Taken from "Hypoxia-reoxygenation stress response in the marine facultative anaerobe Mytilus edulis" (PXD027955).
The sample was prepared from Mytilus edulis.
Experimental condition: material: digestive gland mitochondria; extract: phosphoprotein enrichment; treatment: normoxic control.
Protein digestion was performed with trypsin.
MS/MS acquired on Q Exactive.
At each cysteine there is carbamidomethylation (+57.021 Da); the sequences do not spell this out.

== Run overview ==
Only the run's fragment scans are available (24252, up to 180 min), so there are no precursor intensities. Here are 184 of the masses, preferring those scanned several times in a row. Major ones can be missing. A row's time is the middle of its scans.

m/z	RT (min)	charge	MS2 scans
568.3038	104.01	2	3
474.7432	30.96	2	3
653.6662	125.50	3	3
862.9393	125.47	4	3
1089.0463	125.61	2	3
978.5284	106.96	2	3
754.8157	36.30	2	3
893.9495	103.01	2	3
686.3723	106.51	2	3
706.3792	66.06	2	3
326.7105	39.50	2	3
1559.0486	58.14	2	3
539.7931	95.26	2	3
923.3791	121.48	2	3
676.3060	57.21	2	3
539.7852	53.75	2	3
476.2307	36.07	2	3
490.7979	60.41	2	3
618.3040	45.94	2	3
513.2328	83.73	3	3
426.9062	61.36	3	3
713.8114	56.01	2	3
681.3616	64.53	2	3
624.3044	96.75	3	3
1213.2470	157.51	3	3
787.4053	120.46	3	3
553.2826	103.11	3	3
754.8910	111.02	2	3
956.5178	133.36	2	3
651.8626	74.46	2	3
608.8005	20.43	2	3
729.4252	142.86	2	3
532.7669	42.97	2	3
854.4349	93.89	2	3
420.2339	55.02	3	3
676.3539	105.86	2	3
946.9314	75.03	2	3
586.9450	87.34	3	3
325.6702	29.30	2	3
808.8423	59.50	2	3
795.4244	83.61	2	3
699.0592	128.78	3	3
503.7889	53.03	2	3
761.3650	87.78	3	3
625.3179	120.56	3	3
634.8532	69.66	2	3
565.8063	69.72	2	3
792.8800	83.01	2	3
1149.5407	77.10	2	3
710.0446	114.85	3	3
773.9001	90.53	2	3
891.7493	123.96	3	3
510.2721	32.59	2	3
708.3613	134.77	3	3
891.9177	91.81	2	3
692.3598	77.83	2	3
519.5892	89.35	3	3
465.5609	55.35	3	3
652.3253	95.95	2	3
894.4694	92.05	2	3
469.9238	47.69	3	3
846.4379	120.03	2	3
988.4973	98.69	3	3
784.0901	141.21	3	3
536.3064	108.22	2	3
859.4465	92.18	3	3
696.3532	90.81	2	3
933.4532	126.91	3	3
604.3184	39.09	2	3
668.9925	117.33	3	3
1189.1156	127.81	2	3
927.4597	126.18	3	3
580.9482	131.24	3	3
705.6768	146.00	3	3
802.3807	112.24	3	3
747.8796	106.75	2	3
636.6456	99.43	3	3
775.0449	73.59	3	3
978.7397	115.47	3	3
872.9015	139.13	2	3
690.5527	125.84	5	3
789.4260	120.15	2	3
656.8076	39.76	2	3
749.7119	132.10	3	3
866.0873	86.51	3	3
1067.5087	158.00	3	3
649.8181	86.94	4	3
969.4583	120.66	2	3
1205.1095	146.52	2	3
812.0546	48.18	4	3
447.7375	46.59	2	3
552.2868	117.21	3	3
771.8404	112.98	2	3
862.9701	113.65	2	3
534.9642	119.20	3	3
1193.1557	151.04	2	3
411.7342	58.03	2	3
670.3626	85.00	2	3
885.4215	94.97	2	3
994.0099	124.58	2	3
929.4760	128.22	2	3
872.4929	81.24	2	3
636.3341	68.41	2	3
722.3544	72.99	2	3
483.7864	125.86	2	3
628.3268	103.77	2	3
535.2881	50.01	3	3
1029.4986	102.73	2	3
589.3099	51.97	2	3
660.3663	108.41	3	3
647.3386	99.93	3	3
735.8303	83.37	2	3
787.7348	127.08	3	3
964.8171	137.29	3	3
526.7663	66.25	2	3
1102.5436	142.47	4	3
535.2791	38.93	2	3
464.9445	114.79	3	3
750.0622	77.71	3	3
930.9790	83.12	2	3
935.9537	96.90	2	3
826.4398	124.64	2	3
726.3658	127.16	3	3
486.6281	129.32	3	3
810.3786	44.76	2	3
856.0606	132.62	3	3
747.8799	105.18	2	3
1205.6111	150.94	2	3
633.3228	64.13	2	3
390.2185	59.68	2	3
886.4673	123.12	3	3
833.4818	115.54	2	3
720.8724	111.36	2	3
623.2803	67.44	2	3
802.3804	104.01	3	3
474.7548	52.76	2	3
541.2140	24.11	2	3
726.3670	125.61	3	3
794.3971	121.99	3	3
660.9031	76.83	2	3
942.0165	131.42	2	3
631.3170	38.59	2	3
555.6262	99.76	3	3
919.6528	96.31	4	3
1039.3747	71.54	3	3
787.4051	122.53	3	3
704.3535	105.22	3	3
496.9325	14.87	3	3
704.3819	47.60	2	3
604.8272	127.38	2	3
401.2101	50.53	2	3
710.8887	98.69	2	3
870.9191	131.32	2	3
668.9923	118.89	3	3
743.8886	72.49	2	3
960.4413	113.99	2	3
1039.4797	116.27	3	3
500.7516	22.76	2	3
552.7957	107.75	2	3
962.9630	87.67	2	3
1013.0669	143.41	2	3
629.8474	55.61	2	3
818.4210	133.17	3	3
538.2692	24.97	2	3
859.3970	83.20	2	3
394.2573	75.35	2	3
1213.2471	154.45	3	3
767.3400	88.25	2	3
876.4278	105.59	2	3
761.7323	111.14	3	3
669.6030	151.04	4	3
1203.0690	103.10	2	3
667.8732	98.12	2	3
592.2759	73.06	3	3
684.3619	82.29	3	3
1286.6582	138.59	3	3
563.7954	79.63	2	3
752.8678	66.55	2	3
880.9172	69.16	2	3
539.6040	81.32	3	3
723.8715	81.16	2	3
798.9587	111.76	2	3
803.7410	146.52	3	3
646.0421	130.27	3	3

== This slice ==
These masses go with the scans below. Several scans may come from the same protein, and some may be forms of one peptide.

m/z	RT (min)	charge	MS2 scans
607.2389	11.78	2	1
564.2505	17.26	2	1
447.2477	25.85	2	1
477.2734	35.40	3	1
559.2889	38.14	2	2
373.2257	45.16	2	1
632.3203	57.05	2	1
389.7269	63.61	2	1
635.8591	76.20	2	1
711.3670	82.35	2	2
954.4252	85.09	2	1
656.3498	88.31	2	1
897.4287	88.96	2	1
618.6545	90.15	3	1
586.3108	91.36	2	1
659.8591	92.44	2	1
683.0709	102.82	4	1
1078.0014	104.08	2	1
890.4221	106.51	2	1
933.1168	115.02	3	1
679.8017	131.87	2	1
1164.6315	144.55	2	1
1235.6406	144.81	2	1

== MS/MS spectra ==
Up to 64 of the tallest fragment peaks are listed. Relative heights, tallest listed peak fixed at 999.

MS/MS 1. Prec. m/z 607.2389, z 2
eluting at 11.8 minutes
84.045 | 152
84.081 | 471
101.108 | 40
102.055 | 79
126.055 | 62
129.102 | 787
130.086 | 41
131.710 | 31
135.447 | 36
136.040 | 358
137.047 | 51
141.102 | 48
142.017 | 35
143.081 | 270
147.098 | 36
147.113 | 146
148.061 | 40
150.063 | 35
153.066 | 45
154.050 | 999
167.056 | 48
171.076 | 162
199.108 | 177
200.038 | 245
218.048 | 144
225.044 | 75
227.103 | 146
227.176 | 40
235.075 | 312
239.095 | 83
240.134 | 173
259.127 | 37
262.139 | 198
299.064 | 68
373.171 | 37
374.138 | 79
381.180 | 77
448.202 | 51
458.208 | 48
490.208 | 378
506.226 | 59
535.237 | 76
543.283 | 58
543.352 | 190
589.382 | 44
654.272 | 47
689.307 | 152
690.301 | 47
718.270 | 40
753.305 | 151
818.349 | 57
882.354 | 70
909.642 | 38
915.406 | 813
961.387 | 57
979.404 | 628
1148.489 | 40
Identified fragments: 147.113 (y1) | 262.139 (y2) | 448.202 (y4) | 535.237 (y5) | 753.305 (y7) | 882.354 (y8) | 979.404 (y9) | 490.208 (y9^2+) | 235.075 (b2) | 129.102 (y1-18) | 130.086 (y1-17) | 373.171 (y3-18) | 689.307 (y7-64) | 818.349 (y8-64) | 915.406 (y9-64) | 961.387 (y9-18) | 458.208 (y9-64^2+) | 171.076 (b2-64) | 374.138 (internal M(ox)PE) | 84.045 (E-18 immonium) | 84.081 (K-17 immonium) | 101.108 (K immonium) | 102.055 (E immonium)
Sequence: SM(ox)PEM(ox)ASGEDK
Match probability: 99%

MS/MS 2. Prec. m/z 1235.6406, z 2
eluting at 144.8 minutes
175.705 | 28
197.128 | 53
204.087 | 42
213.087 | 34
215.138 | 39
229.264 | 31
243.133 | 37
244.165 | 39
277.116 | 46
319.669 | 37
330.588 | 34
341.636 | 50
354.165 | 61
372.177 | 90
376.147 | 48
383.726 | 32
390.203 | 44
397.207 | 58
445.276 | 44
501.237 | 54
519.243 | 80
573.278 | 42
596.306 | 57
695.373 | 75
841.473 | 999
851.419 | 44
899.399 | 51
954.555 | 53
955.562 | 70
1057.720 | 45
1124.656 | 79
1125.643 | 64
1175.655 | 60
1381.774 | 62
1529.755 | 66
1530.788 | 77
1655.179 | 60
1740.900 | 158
Identified fragments: 445.276 (y4) | 841.473 (y8) | 954.555 (y9) | 1124.656 (y11) | 1381.774 (y13) | 243.133 (b2) | 372.177 (b3) | 519.243 (b4) | 354.165 (b3-18) | 501.237 (b4-18) | 215.138 (a2) | 277.116 (internal EF) | 390.203 (internal LEF) | 397.207 (internal PGLE) | 596.306 (internal PGLEQA)
Sequence: ELEFIVGEGDEQGIIPGLEQAVK
Match probability: 90%

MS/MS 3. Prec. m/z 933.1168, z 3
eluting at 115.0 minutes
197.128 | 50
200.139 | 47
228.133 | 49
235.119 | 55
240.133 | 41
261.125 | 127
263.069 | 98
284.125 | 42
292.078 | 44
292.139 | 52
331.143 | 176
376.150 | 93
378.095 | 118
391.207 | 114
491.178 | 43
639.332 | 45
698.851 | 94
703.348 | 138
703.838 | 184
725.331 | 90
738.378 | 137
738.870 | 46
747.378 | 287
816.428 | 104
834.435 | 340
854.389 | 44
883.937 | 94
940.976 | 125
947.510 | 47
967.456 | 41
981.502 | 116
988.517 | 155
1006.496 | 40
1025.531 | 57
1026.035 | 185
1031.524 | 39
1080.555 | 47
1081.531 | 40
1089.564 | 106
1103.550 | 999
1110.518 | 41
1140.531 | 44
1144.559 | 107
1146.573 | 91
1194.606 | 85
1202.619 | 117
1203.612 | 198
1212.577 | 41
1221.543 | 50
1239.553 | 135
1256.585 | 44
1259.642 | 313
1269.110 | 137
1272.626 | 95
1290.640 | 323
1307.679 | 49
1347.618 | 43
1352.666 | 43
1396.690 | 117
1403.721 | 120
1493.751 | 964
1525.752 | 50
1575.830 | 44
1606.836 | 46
Identified fragments: 1006.496 (y9) | 1103.550 (y10) | 1202.619 (y11) | 1259.642 (y12) | 1396.690 (y13) | 698.851 (y13^2+) | 1493.751 (y14) | 747.378 (y14^2+) | 1606.836 (y15) | 883.937 (y16^2+) | 1025.531 (y19^2+) | 1089.564 (y20^2+) | 1269.110 (y23^2+) | 261.125 (b2) | 376.150 (b3) | 491.178 (b4) | 738.378 (y14-18^2+) | 738.870 (y14-17^2+) | 988.517 (y18-17^2+) | 1080.555 (y20-18^2+) | 197.128 (b2-64) | 854.389 (b8-64) | 235.119 (internal PH) | 263.069 (internal M(ox)D) | 292.139 (internal PHG) | 378.095 (internal M(ox)DD) | 391.207 (internal PHGV)
Sequence: IM(ox)DDEQGLLCIPHGVPTMQSIEAAR
Match probability: 99%

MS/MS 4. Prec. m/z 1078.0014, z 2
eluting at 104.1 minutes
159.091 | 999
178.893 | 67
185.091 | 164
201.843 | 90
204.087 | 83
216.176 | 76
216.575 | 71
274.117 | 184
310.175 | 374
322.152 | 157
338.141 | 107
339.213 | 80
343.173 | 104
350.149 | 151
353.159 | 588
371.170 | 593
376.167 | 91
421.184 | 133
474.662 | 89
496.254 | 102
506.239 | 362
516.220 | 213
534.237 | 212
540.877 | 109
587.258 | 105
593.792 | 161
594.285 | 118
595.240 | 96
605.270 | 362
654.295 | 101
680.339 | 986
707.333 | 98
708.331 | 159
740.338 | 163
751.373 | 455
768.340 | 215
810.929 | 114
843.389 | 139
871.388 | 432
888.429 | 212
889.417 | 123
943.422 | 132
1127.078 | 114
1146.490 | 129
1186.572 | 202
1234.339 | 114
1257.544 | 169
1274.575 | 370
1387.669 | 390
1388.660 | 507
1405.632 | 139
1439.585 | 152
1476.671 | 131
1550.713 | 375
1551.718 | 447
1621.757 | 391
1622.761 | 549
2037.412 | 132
Identified fragments: 310.175 (y2) | 496.254 (y3) | 680.339 (y5) | 751.373 (y6) | 888.429 (y7) | 1274.575 (y10) | 1387.669 (y11) | 1550.713 (y12) | 1621.757 (y13) | 185.091 (b2) | 371.170 (b3) | 534.237 (b4) | 605.270 (b5) | 768.340 (b6) | 1257.544 (y10-17) | 353.159 (b3-18) | 516.220 (b4-18) | 587.258 (b5-18) | 343.173 (a3) | 506.239 (a4) | 740.338 (a6) | 274.117 (internal SW) | 322.152 (internal WY-28) | 350.149 (internal WY) | 421.184 (internal WYA) | 159.091 (W immonium) | 1551.718 (y12 isotope) | 1622.761 (y13 isotope)
Sequence: PSWYAYIQEEHAPSWYK
Match probability: 98%

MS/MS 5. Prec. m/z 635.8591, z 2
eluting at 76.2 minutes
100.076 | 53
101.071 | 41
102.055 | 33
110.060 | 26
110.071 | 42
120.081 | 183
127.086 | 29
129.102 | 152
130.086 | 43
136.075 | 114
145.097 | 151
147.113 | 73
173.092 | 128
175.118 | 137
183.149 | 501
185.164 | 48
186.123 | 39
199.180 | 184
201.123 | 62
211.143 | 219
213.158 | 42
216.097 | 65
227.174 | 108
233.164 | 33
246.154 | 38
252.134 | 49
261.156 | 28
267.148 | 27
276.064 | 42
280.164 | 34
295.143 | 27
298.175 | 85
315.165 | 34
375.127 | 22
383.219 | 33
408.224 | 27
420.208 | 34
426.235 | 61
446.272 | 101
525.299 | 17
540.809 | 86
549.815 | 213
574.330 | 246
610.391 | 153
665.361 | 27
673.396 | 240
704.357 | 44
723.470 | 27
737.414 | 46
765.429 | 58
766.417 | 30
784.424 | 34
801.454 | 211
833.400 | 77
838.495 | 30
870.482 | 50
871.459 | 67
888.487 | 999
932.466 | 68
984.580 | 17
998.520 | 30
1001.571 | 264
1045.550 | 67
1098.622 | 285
Identified fragments: 175.118 (y1) | 246.154 (y2) | 446.272 (y4) | 574.330 (y5) | 673.396 (y6) | 801.454 (y7) | 888.487 (y8) | 1001.571 (y9) | 1098.622 (y10) | 549.815 (y10^2+) | 173.092 (b2) | 784.424 (y7-17) | 870.482 (y8-18) | 871.459 (y8-17) | 540.809 (y10-18^2+) | 252.134 (b3-18) | 145.097 (a2) | 183.149 (internal PL-28) | 201.123 (internal LS) | 211.143 (internal PL) | 216.097 (internal SQ) | 280.164 (internal PLS-18) | 298.175 (internal PLS) | 315.165 (internal SQV) | 426.235 (internal PLSQ) | 525.299 (internal PLSQV) | 101.071 (Q immonium)
Sequence: ATPLSQVQSLAR
Match probability: 99%

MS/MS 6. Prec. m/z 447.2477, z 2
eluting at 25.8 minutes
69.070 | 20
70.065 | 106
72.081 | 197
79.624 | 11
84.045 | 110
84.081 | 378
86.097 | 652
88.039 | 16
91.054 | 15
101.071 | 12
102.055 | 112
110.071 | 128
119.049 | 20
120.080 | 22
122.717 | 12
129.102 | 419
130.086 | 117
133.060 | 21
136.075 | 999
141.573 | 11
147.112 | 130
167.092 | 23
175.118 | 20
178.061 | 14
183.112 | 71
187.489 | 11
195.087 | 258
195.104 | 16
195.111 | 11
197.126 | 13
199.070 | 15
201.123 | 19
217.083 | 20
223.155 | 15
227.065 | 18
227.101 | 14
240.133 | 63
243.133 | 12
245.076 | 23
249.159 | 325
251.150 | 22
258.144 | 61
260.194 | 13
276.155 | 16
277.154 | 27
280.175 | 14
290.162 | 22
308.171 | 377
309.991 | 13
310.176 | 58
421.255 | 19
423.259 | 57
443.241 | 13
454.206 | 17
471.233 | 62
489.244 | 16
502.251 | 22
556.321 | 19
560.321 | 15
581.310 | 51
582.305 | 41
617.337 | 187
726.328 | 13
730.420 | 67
Identified fragments: 147.112 (y1) | 310.176 (y2) | 423.259 (y3) | 560.321 (y4) | 617.337 (y5) | 730.420 (y6) | 277.154 (b2) | 471.233 (b4) | 129.102 (y1-18) | 130.086 (y1-17) | 249.159 (a2) | 443.241 (a4) | 167.092 (internal GH-28) | 195.087 (internal GH) | 223.155 (internal HI-28) | 251.150 (internal HI) | 308.171 (internal IGH) | 421.255 (internal IGHI) | 84.081 (K-17 immonium) | 86.097 (L/I immonium) | 110.071 (H immonium) | 136.075 (Y immonium)
Sequence: YIGHIYK
Match probability: 99%

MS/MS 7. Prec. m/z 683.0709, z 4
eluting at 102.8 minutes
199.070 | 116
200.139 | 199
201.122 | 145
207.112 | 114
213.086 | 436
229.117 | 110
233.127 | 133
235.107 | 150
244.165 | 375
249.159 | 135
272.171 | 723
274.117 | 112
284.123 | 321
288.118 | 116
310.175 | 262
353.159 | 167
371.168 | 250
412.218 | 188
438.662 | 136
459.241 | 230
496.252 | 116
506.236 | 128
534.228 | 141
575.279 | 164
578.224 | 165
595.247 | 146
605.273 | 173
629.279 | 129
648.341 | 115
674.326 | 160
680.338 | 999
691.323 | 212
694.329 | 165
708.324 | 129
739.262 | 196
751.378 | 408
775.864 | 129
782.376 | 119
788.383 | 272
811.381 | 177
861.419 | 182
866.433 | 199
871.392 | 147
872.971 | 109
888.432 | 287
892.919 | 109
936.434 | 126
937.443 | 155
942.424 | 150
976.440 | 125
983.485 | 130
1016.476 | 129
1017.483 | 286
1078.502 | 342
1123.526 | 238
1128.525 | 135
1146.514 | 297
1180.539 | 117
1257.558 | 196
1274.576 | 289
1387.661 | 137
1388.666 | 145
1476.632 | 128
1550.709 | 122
Against scan 4, the neutral mass is about 574.27 Da heavier. Shared peaks include that scan's y2, y3, y5, y6, y7, y10, y11 and y12.
Identified fragments: 310.175 (y2) | 496.252 (y3) | 680.338 (y5) | 751.378 (y6) | 888.432 (y7) | 1017.483 (y8) | 1146.514 (y9) | 1274.576 (y10) | 1387.661 (y11) | 694.329 (y11^2+) | 1550.709 (y12) | 775.864 (y12^2+) | 811.381 (y13^2+) | 892.919 (y14^2+) | 575.279 (b5) | 1257.558 (y10-17) | 629.279 (y10-17^2+) | 233.127 (a2) | 284.123 (internal PDA) | 353.159 (internal PSW-18) | 371.168 (internal PSW) | 412.218 (internal PDAK) | 605.273 (internal PSWYA) | 1388.666 (y11 isotope)
Sequence: YPDAKPSWYAYIQEEHAPSWYK
Match probability: 99%

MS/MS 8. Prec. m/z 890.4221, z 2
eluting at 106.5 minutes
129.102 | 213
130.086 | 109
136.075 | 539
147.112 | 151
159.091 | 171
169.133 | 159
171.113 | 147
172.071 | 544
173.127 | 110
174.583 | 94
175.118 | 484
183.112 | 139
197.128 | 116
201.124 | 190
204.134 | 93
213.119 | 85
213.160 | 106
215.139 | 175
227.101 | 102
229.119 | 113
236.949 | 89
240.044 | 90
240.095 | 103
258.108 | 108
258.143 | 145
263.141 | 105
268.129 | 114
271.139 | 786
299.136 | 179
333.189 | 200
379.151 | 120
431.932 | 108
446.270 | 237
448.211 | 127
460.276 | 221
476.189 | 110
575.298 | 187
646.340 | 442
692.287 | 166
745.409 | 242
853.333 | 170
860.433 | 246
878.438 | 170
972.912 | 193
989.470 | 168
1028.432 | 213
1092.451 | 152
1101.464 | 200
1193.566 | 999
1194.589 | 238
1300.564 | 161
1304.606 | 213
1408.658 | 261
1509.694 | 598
Identified fragments: -
Sequence: unidentified

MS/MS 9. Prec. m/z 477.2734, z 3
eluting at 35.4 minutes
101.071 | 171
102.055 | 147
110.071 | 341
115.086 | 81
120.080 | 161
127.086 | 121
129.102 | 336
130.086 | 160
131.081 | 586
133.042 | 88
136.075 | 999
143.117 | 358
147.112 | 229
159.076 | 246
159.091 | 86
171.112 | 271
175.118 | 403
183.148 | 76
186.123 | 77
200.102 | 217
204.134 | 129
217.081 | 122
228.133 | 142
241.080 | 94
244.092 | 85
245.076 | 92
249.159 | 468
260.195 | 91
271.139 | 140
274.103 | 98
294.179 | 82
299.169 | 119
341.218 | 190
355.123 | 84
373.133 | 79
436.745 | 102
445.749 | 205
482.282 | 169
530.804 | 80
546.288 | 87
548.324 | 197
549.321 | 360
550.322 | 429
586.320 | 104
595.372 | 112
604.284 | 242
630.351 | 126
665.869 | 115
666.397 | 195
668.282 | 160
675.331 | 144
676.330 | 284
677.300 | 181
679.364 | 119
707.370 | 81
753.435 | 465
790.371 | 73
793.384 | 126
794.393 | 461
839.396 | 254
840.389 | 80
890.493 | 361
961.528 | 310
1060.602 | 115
Identified fragments: 175.118 (y1) | 482.282 (y4) | 595.372 (y5) | 666.397 (y6) | 753.435 (y7) | 890.493 (y8) | 445.749 (y8^2+) | 961.528 (y9) | 1060.602 (y10) | 530.804 (y10^2+) | 630.351 (y12^2+) | 665.869 (y13^2+) | 171.112 (b2) | 436.745 (y8-18^2+) | 586.320 (y11-17^2+) | 143.117 (a2) | 271.139 (internal AAQ) | 299.169 (internal AQV) | 101.071 (Q immonium) | 110.071 (H immonium)
Sequence: VAAQVAHSALGLHR
Match probability: 99%

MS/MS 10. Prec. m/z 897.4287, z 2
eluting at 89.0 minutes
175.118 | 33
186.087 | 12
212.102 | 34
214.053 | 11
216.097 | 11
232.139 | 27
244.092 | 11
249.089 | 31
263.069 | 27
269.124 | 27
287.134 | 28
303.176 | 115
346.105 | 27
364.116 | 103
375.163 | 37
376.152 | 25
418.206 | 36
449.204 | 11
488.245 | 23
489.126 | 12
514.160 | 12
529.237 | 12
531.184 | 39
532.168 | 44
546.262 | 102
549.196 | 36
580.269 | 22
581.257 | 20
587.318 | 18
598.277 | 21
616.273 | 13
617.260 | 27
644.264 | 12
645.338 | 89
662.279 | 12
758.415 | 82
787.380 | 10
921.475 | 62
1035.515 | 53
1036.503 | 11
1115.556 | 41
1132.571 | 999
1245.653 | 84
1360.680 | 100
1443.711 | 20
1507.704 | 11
Identified fragments: 175.118 (y1) | 232.139 (y2) | 303.176 (y3) | 418.206 (y4) | 546.262 (y5) | 758.415 (y7) | 921.475 (y8) | 1035.515 (y9) | 1132.571 (y10) | 1245.653 (y11) | 1360.680 (y12) | 1507.704 (y13) | 186.087 (b2) | 287.134 (b3) | 549.196 (b5) | 662.279 (b6) | 529.237 (y5-17) | 1115.556 (y10-17) | 1443.711 (y13-64) | 269.124 (b3-18) | 531.184 (b5-18) | 532.168 (b5-17) | 598.277 (b6-64) | 644.264 (b6-18) | 212.102 (internal PN) | 216.097 (internal NT) | 244.092 (internal QD) | 249.089 (internal TM(ox)) | 263.069 (internal M(ox)D) | 346.105 (internal TM(ox)D-18) | 364.116 (internal TM(ox)D) | 375.163 (internal PNY) | 376.152 (internal M(ox)DL) | 488.245 (internal LPNY) | 587.318 (internal PNYLV)
Sequence: ANTM(ox)DLPNYLVQDAGR
Match probability: 99%

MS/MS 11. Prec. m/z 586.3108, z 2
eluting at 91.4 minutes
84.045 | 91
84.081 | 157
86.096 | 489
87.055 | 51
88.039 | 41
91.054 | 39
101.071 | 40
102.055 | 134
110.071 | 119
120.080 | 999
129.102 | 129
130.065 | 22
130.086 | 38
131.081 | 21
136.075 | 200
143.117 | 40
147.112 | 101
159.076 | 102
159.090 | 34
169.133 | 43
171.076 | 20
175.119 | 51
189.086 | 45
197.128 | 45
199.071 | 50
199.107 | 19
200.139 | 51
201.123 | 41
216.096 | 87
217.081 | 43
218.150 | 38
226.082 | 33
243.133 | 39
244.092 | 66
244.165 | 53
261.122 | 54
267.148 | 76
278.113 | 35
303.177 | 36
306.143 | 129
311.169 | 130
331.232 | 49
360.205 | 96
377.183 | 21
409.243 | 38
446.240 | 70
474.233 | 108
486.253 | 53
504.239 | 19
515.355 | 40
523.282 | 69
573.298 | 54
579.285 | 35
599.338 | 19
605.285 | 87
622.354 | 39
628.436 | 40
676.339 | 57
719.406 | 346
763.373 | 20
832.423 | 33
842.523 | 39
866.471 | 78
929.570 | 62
Identified fragments: 147.112 (y1) | 409.243 (y3) | 523.282 (y4) | 622.354 (y5) | 719.406 (y6) | 360.205 (y6^2+) | 866.471 (y7) | 159.076 (b2) | 306.143 (b3) | 763.373 (b7) | 129.102 (y1-18) | 130.086 (y1-17) | 131.081 (a2) | 169.133 (internal PV-28) | 197.128 (internal PV) | 278.113 (internal NY) | 311.169 (internal PVN) | 377.183 (internal VNY) | 474.233 (internal PVNY) | 573.298 (internal PVNYV) | 84.081 (K-17 immonium) | 87.055 (N immonium) | 120.080 (F immonium) | 136.075 (Y immonium)
Sequence: TGFFPVNYVK
Match probability: 99%

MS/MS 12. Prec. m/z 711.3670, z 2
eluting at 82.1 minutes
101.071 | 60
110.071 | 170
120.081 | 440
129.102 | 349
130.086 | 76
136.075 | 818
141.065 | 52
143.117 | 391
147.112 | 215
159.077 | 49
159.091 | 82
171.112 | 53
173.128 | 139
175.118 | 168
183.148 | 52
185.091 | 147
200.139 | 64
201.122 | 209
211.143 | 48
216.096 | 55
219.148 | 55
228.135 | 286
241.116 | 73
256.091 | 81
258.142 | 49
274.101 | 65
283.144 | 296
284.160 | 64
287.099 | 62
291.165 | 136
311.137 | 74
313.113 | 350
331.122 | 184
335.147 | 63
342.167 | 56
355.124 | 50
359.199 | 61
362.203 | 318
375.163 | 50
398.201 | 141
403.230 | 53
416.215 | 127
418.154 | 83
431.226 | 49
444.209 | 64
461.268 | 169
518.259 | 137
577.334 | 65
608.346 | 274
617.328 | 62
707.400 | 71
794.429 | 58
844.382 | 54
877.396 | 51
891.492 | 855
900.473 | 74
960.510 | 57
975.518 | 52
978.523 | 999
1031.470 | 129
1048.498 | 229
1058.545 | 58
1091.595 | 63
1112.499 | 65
Identified fragments: 147.112 (y1) | 291.165 (y3) | 362.203 (y4) | 461.268 (y5) | 608.346 (y6) | 707.400 (y7) | 794.429 (y8) | 891.492 (y9) | 978.523 (y10) | 1091.595 (y11) | 274.101 (b3) | 331.122 (b4) | 444.209 (b5) | 129.102 (y1-18) | 130.086 (y1-17) | 960.510 (y10-18) | 256.091 (b3-18) | 313.113 (b4-18) | 416.215 (a5) | 141.065 (internal TG-18) | 143.117 (internal GI-28) | 159.077 (internal TG) | 171.112 (internal GI) | 173.128 (internal IS-28) | 185.091 (internal SP) | 201.122 (internal IS) | 216.096 (internal AGS) | 228.135 (internal VAG) | 258.142 (internal GIS) | 284.160 (internal PSV) | 431.226 (internal PSVF) | 120.081 (F immonium)
Sequence: GDTGISPSVFVAGSK
Match probability: 99%

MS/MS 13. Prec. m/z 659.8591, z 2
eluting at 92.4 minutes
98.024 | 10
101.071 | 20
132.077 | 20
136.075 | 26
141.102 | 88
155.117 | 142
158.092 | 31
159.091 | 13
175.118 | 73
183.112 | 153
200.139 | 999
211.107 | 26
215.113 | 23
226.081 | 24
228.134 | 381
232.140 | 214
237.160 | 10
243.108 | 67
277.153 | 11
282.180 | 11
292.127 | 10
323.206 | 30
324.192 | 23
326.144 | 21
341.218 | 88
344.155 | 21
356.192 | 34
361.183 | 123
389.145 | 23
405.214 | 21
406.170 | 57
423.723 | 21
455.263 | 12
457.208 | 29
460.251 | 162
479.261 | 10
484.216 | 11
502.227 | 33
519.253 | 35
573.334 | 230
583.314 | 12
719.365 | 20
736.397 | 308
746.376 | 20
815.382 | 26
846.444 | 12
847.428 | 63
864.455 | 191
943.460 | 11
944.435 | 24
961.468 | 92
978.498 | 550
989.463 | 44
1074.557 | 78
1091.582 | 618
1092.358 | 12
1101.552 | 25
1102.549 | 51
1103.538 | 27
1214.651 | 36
Identified fragments: 175.118 (y1) | 232.140 (y2) | 361.183 (y3) | 460.251 (y4) | 573.334 (y5) | 736.397 (y6) | 864.455 (y7) | 978.498 (y8) | 1091.582 (y9) | 228.134 (b2) | 341.218 (b3) | 455.263 (b4) | 583.314 (b5) | 746.376 (b6) | 158.092 (y1-17) | 215.113 (y2-17) | 344.155 (y3-17) | 719.365 (y6-17) | 846.444 (y7-18) | 847.428 (y7-17) | 423.723 (y7-18^2+) | 961.468 (y8-17) | 1074.557 (y9-17) | 211.107 (b2-17) | 323.206 (b3-18) | 324.192 (b3-17) | 200.139 (a2) | 243.108 (internal NQ) | 277.153 (internal YL) | 292.127 (internal QY) | 356.192 (internal LNQ) | 405.214 (internal QYL) | 406.170 (internal NQY) | 519.253 (internal LNQY) | 101.071 (Q immonium) | 136.075 (Y immonium)
Sequence: NILNQYLVEGR
Match probability: 99%

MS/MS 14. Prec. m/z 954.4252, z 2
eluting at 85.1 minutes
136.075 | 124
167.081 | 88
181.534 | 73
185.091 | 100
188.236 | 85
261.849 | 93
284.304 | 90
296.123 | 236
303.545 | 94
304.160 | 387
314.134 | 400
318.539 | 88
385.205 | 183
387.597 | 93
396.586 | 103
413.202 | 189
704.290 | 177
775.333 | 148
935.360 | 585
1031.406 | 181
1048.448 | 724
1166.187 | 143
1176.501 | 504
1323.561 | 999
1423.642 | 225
Identified fragments: 304.160 (y2) | 704.290 (y6) | 775.333 (y7) | 935.360 (y8) | 1048.448 (y9) | 1176.501 (y10) | 1323.561 (y11) | 1031.406 (y9-17) | 167.081 (internal PS-18) | 185.091 (internal PS) | 296.123 (internal PSE-18) | 314.134 (internal PSE) | 413.202 (internal PSEV)
Sequence: TAPSEVFQLCAGNNDER
Match probability: 90%

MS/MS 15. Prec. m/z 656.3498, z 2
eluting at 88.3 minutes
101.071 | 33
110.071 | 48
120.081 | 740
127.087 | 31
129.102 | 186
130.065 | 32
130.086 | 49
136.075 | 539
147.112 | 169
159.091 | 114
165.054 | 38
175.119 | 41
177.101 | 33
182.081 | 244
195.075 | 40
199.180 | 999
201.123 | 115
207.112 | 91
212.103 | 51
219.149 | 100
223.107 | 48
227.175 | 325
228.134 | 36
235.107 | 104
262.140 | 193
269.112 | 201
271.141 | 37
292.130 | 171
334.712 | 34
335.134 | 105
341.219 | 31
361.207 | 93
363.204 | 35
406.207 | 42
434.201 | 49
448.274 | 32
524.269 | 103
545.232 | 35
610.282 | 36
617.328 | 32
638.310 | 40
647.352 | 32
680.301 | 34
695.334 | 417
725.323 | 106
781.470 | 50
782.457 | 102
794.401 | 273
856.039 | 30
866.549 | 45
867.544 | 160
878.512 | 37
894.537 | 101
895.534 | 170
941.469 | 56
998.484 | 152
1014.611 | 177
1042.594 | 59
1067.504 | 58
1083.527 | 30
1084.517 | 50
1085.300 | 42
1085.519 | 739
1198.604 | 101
Identified fragments: 147.112 (y1) | 262.140 (y2) | 361.207 (y3) | 524.269 (y4) | 638.310 (y5) | 695.334 (y6) | 794.401 (y7) | 941.469 (y8) | 998.484 (y9) | 1085.519 (y10) | 1198.604 (y11) | 227.175 (b2) | 129.102 (y1-18) | 130.086 (y1-17) | 1067.504 (y10-18) | 199.180 (a2) | 201.123 (internal LS) | 271.141 (internal VGN) | 292.130 (internal SGF) | 335.134 (internal GNY) | 434.201 (internal VGNY) | 120.081 (F immonium) | 136.075 (Y immonium)
Sequence: ILSGFVGNYVDK
Match probability: 99%

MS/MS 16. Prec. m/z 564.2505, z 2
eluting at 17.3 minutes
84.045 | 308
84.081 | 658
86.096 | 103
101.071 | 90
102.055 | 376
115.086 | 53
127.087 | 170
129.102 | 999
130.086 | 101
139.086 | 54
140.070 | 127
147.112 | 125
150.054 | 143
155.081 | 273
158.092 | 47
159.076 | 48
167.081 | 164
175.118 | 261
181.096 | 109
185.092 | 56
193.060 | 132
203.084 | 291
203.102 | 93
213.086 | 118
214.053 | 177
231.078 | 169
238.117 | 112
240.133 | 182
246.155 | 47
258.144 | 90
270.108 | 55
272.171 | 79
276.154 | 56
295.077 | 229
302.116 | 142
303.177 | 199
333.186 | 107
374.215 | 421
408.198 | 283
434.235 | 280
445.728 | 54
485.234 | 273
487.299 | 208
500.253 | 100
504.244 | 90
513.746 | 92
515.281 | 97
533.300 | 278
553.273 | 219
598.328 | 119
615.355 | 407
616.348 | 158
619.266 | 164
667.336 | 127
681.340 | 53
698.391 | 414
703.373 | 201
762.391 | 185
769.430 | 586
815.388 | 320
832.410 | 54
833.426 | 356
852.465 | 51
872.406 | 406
Identified fragments: 175.118 (y1) | 246.155 (y2) | 303.177 (y3) | 374.215 (y4) | 487.299 (y5) | 615.355 (y6) | 762.391 (y7) | 833.426 (y8) | 295.077 (b2) | 158.092 (y1-17) | 598.328 (y6-17) | 698.391 (y7-64) | 769.430 (y8-64) | 84.045 (Q-17 immonium) | 86.096 (L/I immonium) | 101.071 (Q immonium)
Sequence: MM(diox)AM(ox)QIAGAR
Match probability: 70%
Runners-up: M(diox)MAM(ox)QIAGAR 20%
Positional isomers that this scan does not fully resolve.

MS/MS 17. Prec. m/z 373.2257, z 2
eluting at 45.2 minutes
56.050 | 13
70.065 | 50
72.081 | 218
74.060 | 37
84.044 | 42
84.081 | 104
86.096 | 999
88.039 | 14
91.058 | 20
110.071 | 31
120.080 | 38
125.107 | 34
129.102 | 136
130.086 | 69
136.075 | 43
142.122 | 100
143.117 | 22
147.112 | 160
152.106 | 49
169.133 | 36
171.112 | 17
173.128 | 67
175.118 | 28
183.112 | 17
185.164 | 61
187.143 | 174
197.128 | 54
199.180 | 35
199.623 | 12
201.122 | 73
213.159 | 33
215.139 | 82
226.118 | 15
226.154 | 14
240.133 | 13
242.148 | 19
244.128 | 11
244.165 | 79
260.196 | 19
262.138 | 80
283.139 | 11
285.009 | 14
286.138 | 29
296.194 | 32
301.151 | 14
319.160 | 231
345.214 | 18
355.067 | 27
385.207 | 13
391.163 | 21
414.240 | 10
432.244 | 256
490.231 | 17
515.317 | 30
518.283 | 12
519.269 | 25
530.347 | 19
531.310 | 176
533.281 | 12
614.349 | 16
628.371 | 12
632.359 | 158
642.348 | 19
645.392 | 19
Identified fragments: 147.112 (y1) | 262.138 (y2) | 319.160 (y3) | 432.244 (y4) | 531.310 (y5) | 632.359 (y6) | 215.139 (b2) | 129.102 (y1-18) | 130.086 (y1-17) | 244.128 (y2-18) | 301.151 (y3-18) | 614.349 (y6-18) | 197.128 (b2-18) | 296.194 (b3-18) | 187.143 (a2) | 143.117 (internal LG-28) | 171.112 (internal LG) | 173.128 (internal TV-28) | 183.112 (internal TV-18) | 185.164 (internal VL-28) | 201.122 (internal TV) | 213.159 (internal VL) | 286.138 (internal LGD) | 385.207 (internal VLGD) | 72.081 (V immonium) | 74.060 (T immonium) | 84.081 (K-17 immonium) | 86.096 (L/I immonium) | 88.039 (D immonium)
Sequence: LTVLGDK
Match probability: 90%

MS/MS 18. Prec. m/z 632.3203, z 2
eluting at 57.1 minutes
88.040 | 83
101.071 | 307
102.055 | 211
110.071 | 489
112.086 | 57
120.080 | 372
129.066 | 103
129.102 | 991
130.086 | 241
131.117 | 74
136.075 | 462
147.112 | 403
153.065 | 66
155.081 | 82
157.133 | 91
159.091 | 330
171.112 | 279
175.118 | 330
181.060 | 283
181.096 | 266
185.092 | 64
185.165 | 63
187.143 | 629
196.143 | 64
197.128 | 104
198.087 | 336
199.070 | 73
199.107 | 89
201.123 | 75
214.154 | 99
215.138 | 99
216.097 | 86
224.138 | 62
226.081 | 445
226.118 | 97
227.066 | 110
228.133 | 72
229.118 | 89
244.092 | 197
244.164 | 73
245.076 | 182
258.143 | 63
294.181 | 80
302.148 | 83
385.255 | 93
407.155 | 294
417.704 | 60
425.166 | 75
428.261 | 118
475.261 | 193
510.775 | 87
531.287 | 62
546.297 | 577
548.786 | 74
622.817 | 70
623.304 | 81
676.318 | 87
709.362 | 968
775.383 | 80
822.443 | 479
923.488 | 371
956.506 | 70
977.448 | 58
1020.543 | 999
Identified fragments: 175.118 (y1) | 475.261 (y4) | 546.297 (y5) | 709.362 (y6) | 822.443 (y7) | 923.488 (y8) | 1020.543 (y9) | 510.775 (y9^2+) | 244.092 (b2) | 226.081 (b2-18) | 227.066 (b2-17) | 425.166 (b4-17) | 101.071 (a1) | 216.097 (a2) | 171.112 (internal PT-28) | 181.096 (internal PT-18) | 187.143 (internal TL-28) | 197.128 (internal TL-18) | 199.107 (internal PT) | 215.138 (internal TL) | 88.040 (D immonium) | 112.086 (R-17 immonium) | 136.075 (Y immonium)
Sequence: QDPTLYASNVR
Match probability: 99%

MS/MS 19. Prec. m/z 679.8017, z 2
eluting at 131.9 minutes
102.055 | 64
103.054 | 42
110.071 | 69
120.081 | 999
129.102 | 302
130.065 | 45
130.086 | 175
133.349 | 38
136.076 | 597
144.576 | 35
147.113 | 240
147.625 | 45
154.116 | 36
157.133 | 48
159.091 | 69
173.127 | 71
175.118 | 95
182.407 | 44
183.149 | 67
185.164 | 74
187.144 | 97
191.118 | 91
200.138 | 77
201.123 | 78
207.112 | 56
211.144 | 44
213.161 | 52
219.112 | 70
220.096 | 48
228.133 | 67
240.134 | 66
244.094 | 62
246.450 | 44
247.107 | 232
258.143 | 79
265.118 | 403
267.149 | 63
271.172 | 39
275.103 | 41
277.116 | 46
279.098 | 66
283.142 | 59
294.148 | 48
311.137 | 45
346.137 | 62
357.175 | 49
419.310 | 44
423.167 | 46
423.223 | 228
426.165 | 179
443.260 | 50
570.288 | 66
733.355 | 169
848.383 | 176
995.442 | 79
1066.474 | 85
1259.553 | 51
Identified fragments: 147.113 (y1) | 423.223 (y3) | 570.288 (y4) | 733.355 (y5) | 848.383 (y6) | 995.442 (y7) | 1066.474 (y8) | 129.102 (y1-18) | 130.086 (y1-17) | 258.143 (y2-18) | 275.103 (b2-18) | 346.137 (b3-18) | 102.055 (a1) | 265.118 (a2) | 191.118 (internal AF-28) | 219.112 (internal AF) | 277.116 (internal FE) | 279.098 (internal DY) | 283.142 (internal YF-28) | 311.137 (internal YF) | 426.165 (internal FDY) | 120.081 (F immonium) | 136.076 (Y immonium)
Sequence: EYAFDYFFEK
Match probability: 99%

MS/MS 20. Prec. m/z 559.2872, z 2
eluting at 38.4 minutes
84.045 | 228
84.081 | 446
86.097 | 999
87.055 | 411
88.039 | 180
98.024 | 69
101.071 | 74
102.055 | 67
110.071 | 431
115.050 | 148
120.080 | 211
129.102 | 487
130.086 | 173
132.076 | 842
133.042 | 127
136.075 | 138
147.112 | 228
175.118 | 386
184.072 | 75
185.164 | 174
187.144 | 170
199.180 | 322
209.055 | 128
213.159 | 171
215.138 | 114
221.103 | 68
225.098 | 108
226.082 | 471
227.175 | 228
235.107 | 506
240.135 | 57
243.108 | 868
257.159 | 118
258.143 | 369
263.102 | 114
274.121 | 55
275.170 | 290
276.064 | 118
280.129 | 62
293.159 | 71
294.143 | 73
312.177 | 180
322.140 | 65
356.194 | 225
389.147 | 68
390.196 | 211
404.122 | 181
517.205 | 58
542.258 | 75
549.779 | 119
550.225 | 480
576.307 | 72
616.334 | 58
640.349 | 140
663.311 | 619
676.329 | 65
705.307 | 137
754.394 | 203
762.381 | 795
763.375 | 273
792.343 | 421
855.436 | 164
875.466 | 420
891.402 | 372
Identified fragments: 147.112 (y1) | 275.170 (y2) | 390.196 (y3) | 550.225 (y4) | 663.311 (y5) | 762.381 (y6) | 875.466 (y7) | 243.108 (b2) | 356.194 (b3) | 129.102 (y1-18) | 130.086 (y1-17) | 257.159 (y2-18) | 258.143 (y2-17) | 225.098 (b2-18) | 226.082 (b2-17) | 87.055 (a1) | 185.164 (internal IV-28) | 213.159 (internal IV) | 274.121 (internal IC) | 276.064 (internal CD) | 389.147 (internal ICD) | 404.122 (internal CDQ) | 517.205 (internal ICDQ) | 84.045 (Q-17 immonium) | 84.081 (K-17 immonium) | 86.097 (L/I immonium) | 88.039 (D immonium) | 101.071 (Q immonium) | 133.042 (C(cam) immonium)
Sequence: NQIVICDQK
Match probability: 99%

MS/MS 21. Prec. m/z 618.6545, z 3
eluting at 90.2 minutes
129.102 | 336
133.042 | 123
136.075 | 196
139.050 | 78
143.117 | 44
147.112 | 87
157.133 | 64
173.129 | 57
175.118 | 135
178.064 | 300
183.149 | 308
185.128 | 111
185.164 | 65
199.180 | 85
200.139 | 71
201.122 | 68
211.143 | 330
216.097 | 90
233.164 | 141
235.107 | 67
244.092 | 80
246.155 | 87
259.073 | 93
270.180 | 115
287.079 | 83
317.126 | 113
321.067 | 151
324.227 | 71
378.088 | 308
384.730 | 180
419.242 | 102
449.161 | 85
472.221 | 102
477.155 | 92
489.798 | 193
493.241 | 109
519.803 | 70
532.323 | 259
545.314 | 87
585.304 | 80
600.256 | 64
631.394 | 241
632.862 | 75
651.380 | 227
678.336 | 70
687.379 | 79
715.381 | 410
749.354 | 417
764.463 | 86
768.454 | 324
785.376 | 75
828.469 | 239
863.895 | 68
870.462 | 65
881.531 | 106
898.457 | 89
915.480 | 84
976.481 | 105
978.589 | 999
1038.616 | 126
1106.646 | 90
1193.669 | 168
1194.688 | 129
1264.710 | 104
Identified fragments: 175.118 (y1) | 419.242 (y3) | 532.323 (y4) | 631.394 (y5) | 768.454 (y6) | 384.730 (y6^2+) | 881.531 (y7) | 978.589 (y8) | 489.798 (y8^2+) | 1106.646 (y9) | 1193.669 (y10) | 1264.710 (y11) | 632.862 (y11^2+) | 321.067 (b2) | 378.088 (b3) | 477.155 (b4) | 545.314 (y9-17^2+) | 133.042 (a1) | 449.161 (a4) | 270.180 (internal GVL) | 317.126 (internal CGV)
Sequence: CCGVLASQPLHVIMIR
Match probability: 99%

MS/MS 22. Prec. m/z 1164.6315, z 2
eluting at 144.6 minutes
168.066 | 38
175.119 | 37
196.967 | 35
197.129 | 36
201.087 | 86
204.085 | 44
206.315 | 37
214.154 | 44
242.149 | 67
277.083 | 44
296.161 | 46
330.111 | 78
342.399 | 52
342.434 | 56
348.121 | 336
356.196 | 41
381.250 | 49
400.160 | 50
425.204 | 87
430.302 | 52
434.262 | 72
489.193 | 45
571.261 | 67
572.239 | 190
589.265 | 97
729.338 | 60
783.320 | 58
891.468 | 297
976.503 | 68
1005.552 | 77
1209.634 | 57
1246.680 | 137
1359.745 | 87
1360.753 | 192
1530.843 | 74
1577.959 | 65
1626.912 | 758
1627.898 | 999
Identified fragments: 434.262 (y4) | 891.468 (y9) | 1246.680 (y12) | 1359.745 (y13) | 1626.912 (y16) | 242.149 (b2) | 589.265 (b5) | 296.161 (b3-17) | 425.204 (b4-17) | 571.261 (b5-18) | 572.239 (b5-17) | 214.154 (a2) | 201.087 (internal AE) | 277.083 (internal EM(ox)) | 330.111 (internal AEM(ox)-18) | 348.121 (internal AEM(ox)) | 381.250 (internal LPGI)
Sequence: QIAEM(ox)LPGILNQLGAESLSSLK
Match probability: 90%

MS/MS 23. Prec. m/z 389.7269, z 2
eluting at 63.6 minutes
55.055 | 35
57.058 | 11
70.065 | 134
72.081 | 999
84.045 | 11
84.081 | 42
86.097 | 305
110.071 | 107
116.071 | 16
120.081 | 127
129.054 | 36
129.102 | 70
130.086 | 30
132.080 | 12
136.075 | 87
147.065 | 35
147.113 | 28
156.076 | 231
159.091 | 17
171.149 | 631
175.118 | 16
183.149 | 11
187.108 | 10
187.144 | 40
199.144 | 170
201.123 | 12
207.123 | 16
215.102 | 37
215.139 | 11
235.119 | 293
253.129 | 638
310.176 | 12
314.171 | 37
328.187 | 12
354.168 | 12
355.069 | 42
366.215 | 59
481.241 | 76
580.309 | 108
Identified fragments: 156.076 (y1) | 253.129 (y2) | 366.215 (y3) | 481.241 (y4) | 580.309 (y5) | 199.144 (b2) | 235.119 (y2-18) | 171.149 (a2) | 187.108 (internal VD-28) | 215.102 (internal VD) | 314.171 (internal VVD) | 328.187 (internal VDL) | 70.065 (P immonium) | 72.081 (V immonium) | 86.097 (L/I immonium) | 110.071 (H immonium)
Sequence: VVVDLPH
Match probability: 98%

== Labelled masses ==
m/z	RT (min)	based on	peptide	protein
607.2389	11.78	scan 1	SM(ox)PEM(ox)ASGEDK	PPM1B (A0A8S3Q2U8)
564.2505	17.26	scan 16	MM(diox)AM(ox)QIAGAR (site uncertain)	Plasminogen receptor (KT) (A0A8S3QFW2)
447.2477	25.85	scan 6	YIGHIYK	MTCH (A0A8S3QQS7)
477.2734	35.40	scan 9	VAAQVAHSALGLHR	peptidyl-tRNA hydrolase (A0A8S3U458)
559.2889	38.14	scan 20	NQIVICDQK	peptidylprolyl isomerase (A0A8S3RIT4)
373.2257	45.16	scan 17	LTVLGDK	-
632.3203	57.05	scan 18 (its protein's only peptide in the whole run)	QDPTLYASNVR	Sulfhydryl light chain (A0A8S3PY01) (rests on one peptide)
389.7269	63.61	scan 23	VVVDLPH	SH3GL (A0A8S3STT7)
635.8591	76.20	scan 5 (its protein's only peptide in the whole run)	ATPLSQVQSLAR	RAB24 (A0A8S3T218) (rests on one peptide)
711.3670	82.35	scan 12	GDTGISPSVFVAGSK	MTCH (A0A8S3QQS7)
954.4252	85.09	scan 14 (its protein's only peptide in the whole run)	TAPSEVFQLCAGNNDER	ARHGAP22_24_25 (A0A8S3QBJ0) (rests on one peptide)
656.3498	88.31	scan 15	ILSGFVGNYVDK	MTCH (A0A8S3QQS7)
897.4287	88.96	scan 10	ANTM(ox)DLPNYLVQDAGR	peptidyl-tRNA hydrolase (A0A8S3U458)
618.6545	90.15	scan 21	CCGVLASQPLHVIMIR	MTCH (A0A8S3QQS7)
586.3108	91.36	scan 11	TGFFPVNYVK	SH3GL (A0A8S3STT7)
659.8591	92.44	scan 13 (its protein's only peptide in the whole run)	NILNQYLVEGR	SSR2 (A0A8S3Q078) (rests on one peptide)
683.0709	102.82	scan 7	YPDAKPSWYAYIQEEHAPSWYK	Cytochrome c oxidase subunit 3 (A0A2C9PH97)
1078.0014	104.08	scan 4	PSWYAYIQEEHAPSWYK	Cytochrome c oxidase subunit 3 (A0A2C9PH97)
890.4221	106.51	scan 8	no label	-
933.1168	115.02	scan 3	IM(ox)DDEQGLLCIPHGVPTMQSIEAAR	Plasminogen receptor (KT) (A0A8S3QFW2)
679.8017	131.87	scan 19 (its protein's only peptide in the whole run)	EYAFDYFFEK	Serine/threonine-protein kinase RIO3 (A0A8S3UZR4) (rests on one peptide)
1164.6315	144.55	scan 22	QIAEM(ox)LPGILNQLGAESLSSLK	Transcription factor BTF3 (A0A8S3Q9C1)
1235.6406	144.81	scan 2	ELEFIVGEGDEQGIIPGLEQAVK	peptidylprolyl isomerase (A0A8S3RIT4)

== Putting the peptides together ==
- Scans 2 and 20: 2 peptides of peptidylprolyl isomerase (MEDL_23279, A0A8S3RIT4). These scans cover residues 178-200 and 410-418 of its 497 residues.
- Scans 3 and 16: 2 peptides of Plasminogen receptor (KT) (MEDL_8679, A0A8S3QFW2). These scans cover residues 42-51 and 113-137 of its 153 residues.
- Scans 4 and 7: 2 peptides of Cytochrome c oxidase subunit 3 (A0A2C9PH97). These scans cover residues 91-112 of its 119 residues.
- Scans 6, 12, 15 and 21: 4 peptides of MTCH (MEDL_12121, A0A8S3QQS7). These scans cover residues 56-62, 77-88, 132-147 and 286-300 of its 303 residues.
- Scans 9 and 10: 2 peptides of peptidyl-tRNA hydrolase (MEDL_49357, A0A8S3U458). These scans cover residues 140-153 and 194-209 of its 239 residues.
- Scans 11 and 23: 2 peptides of SH3GL (MEDL_37061, A0A8S3STT7). These scans cover residues 355-371 of its 371 residues.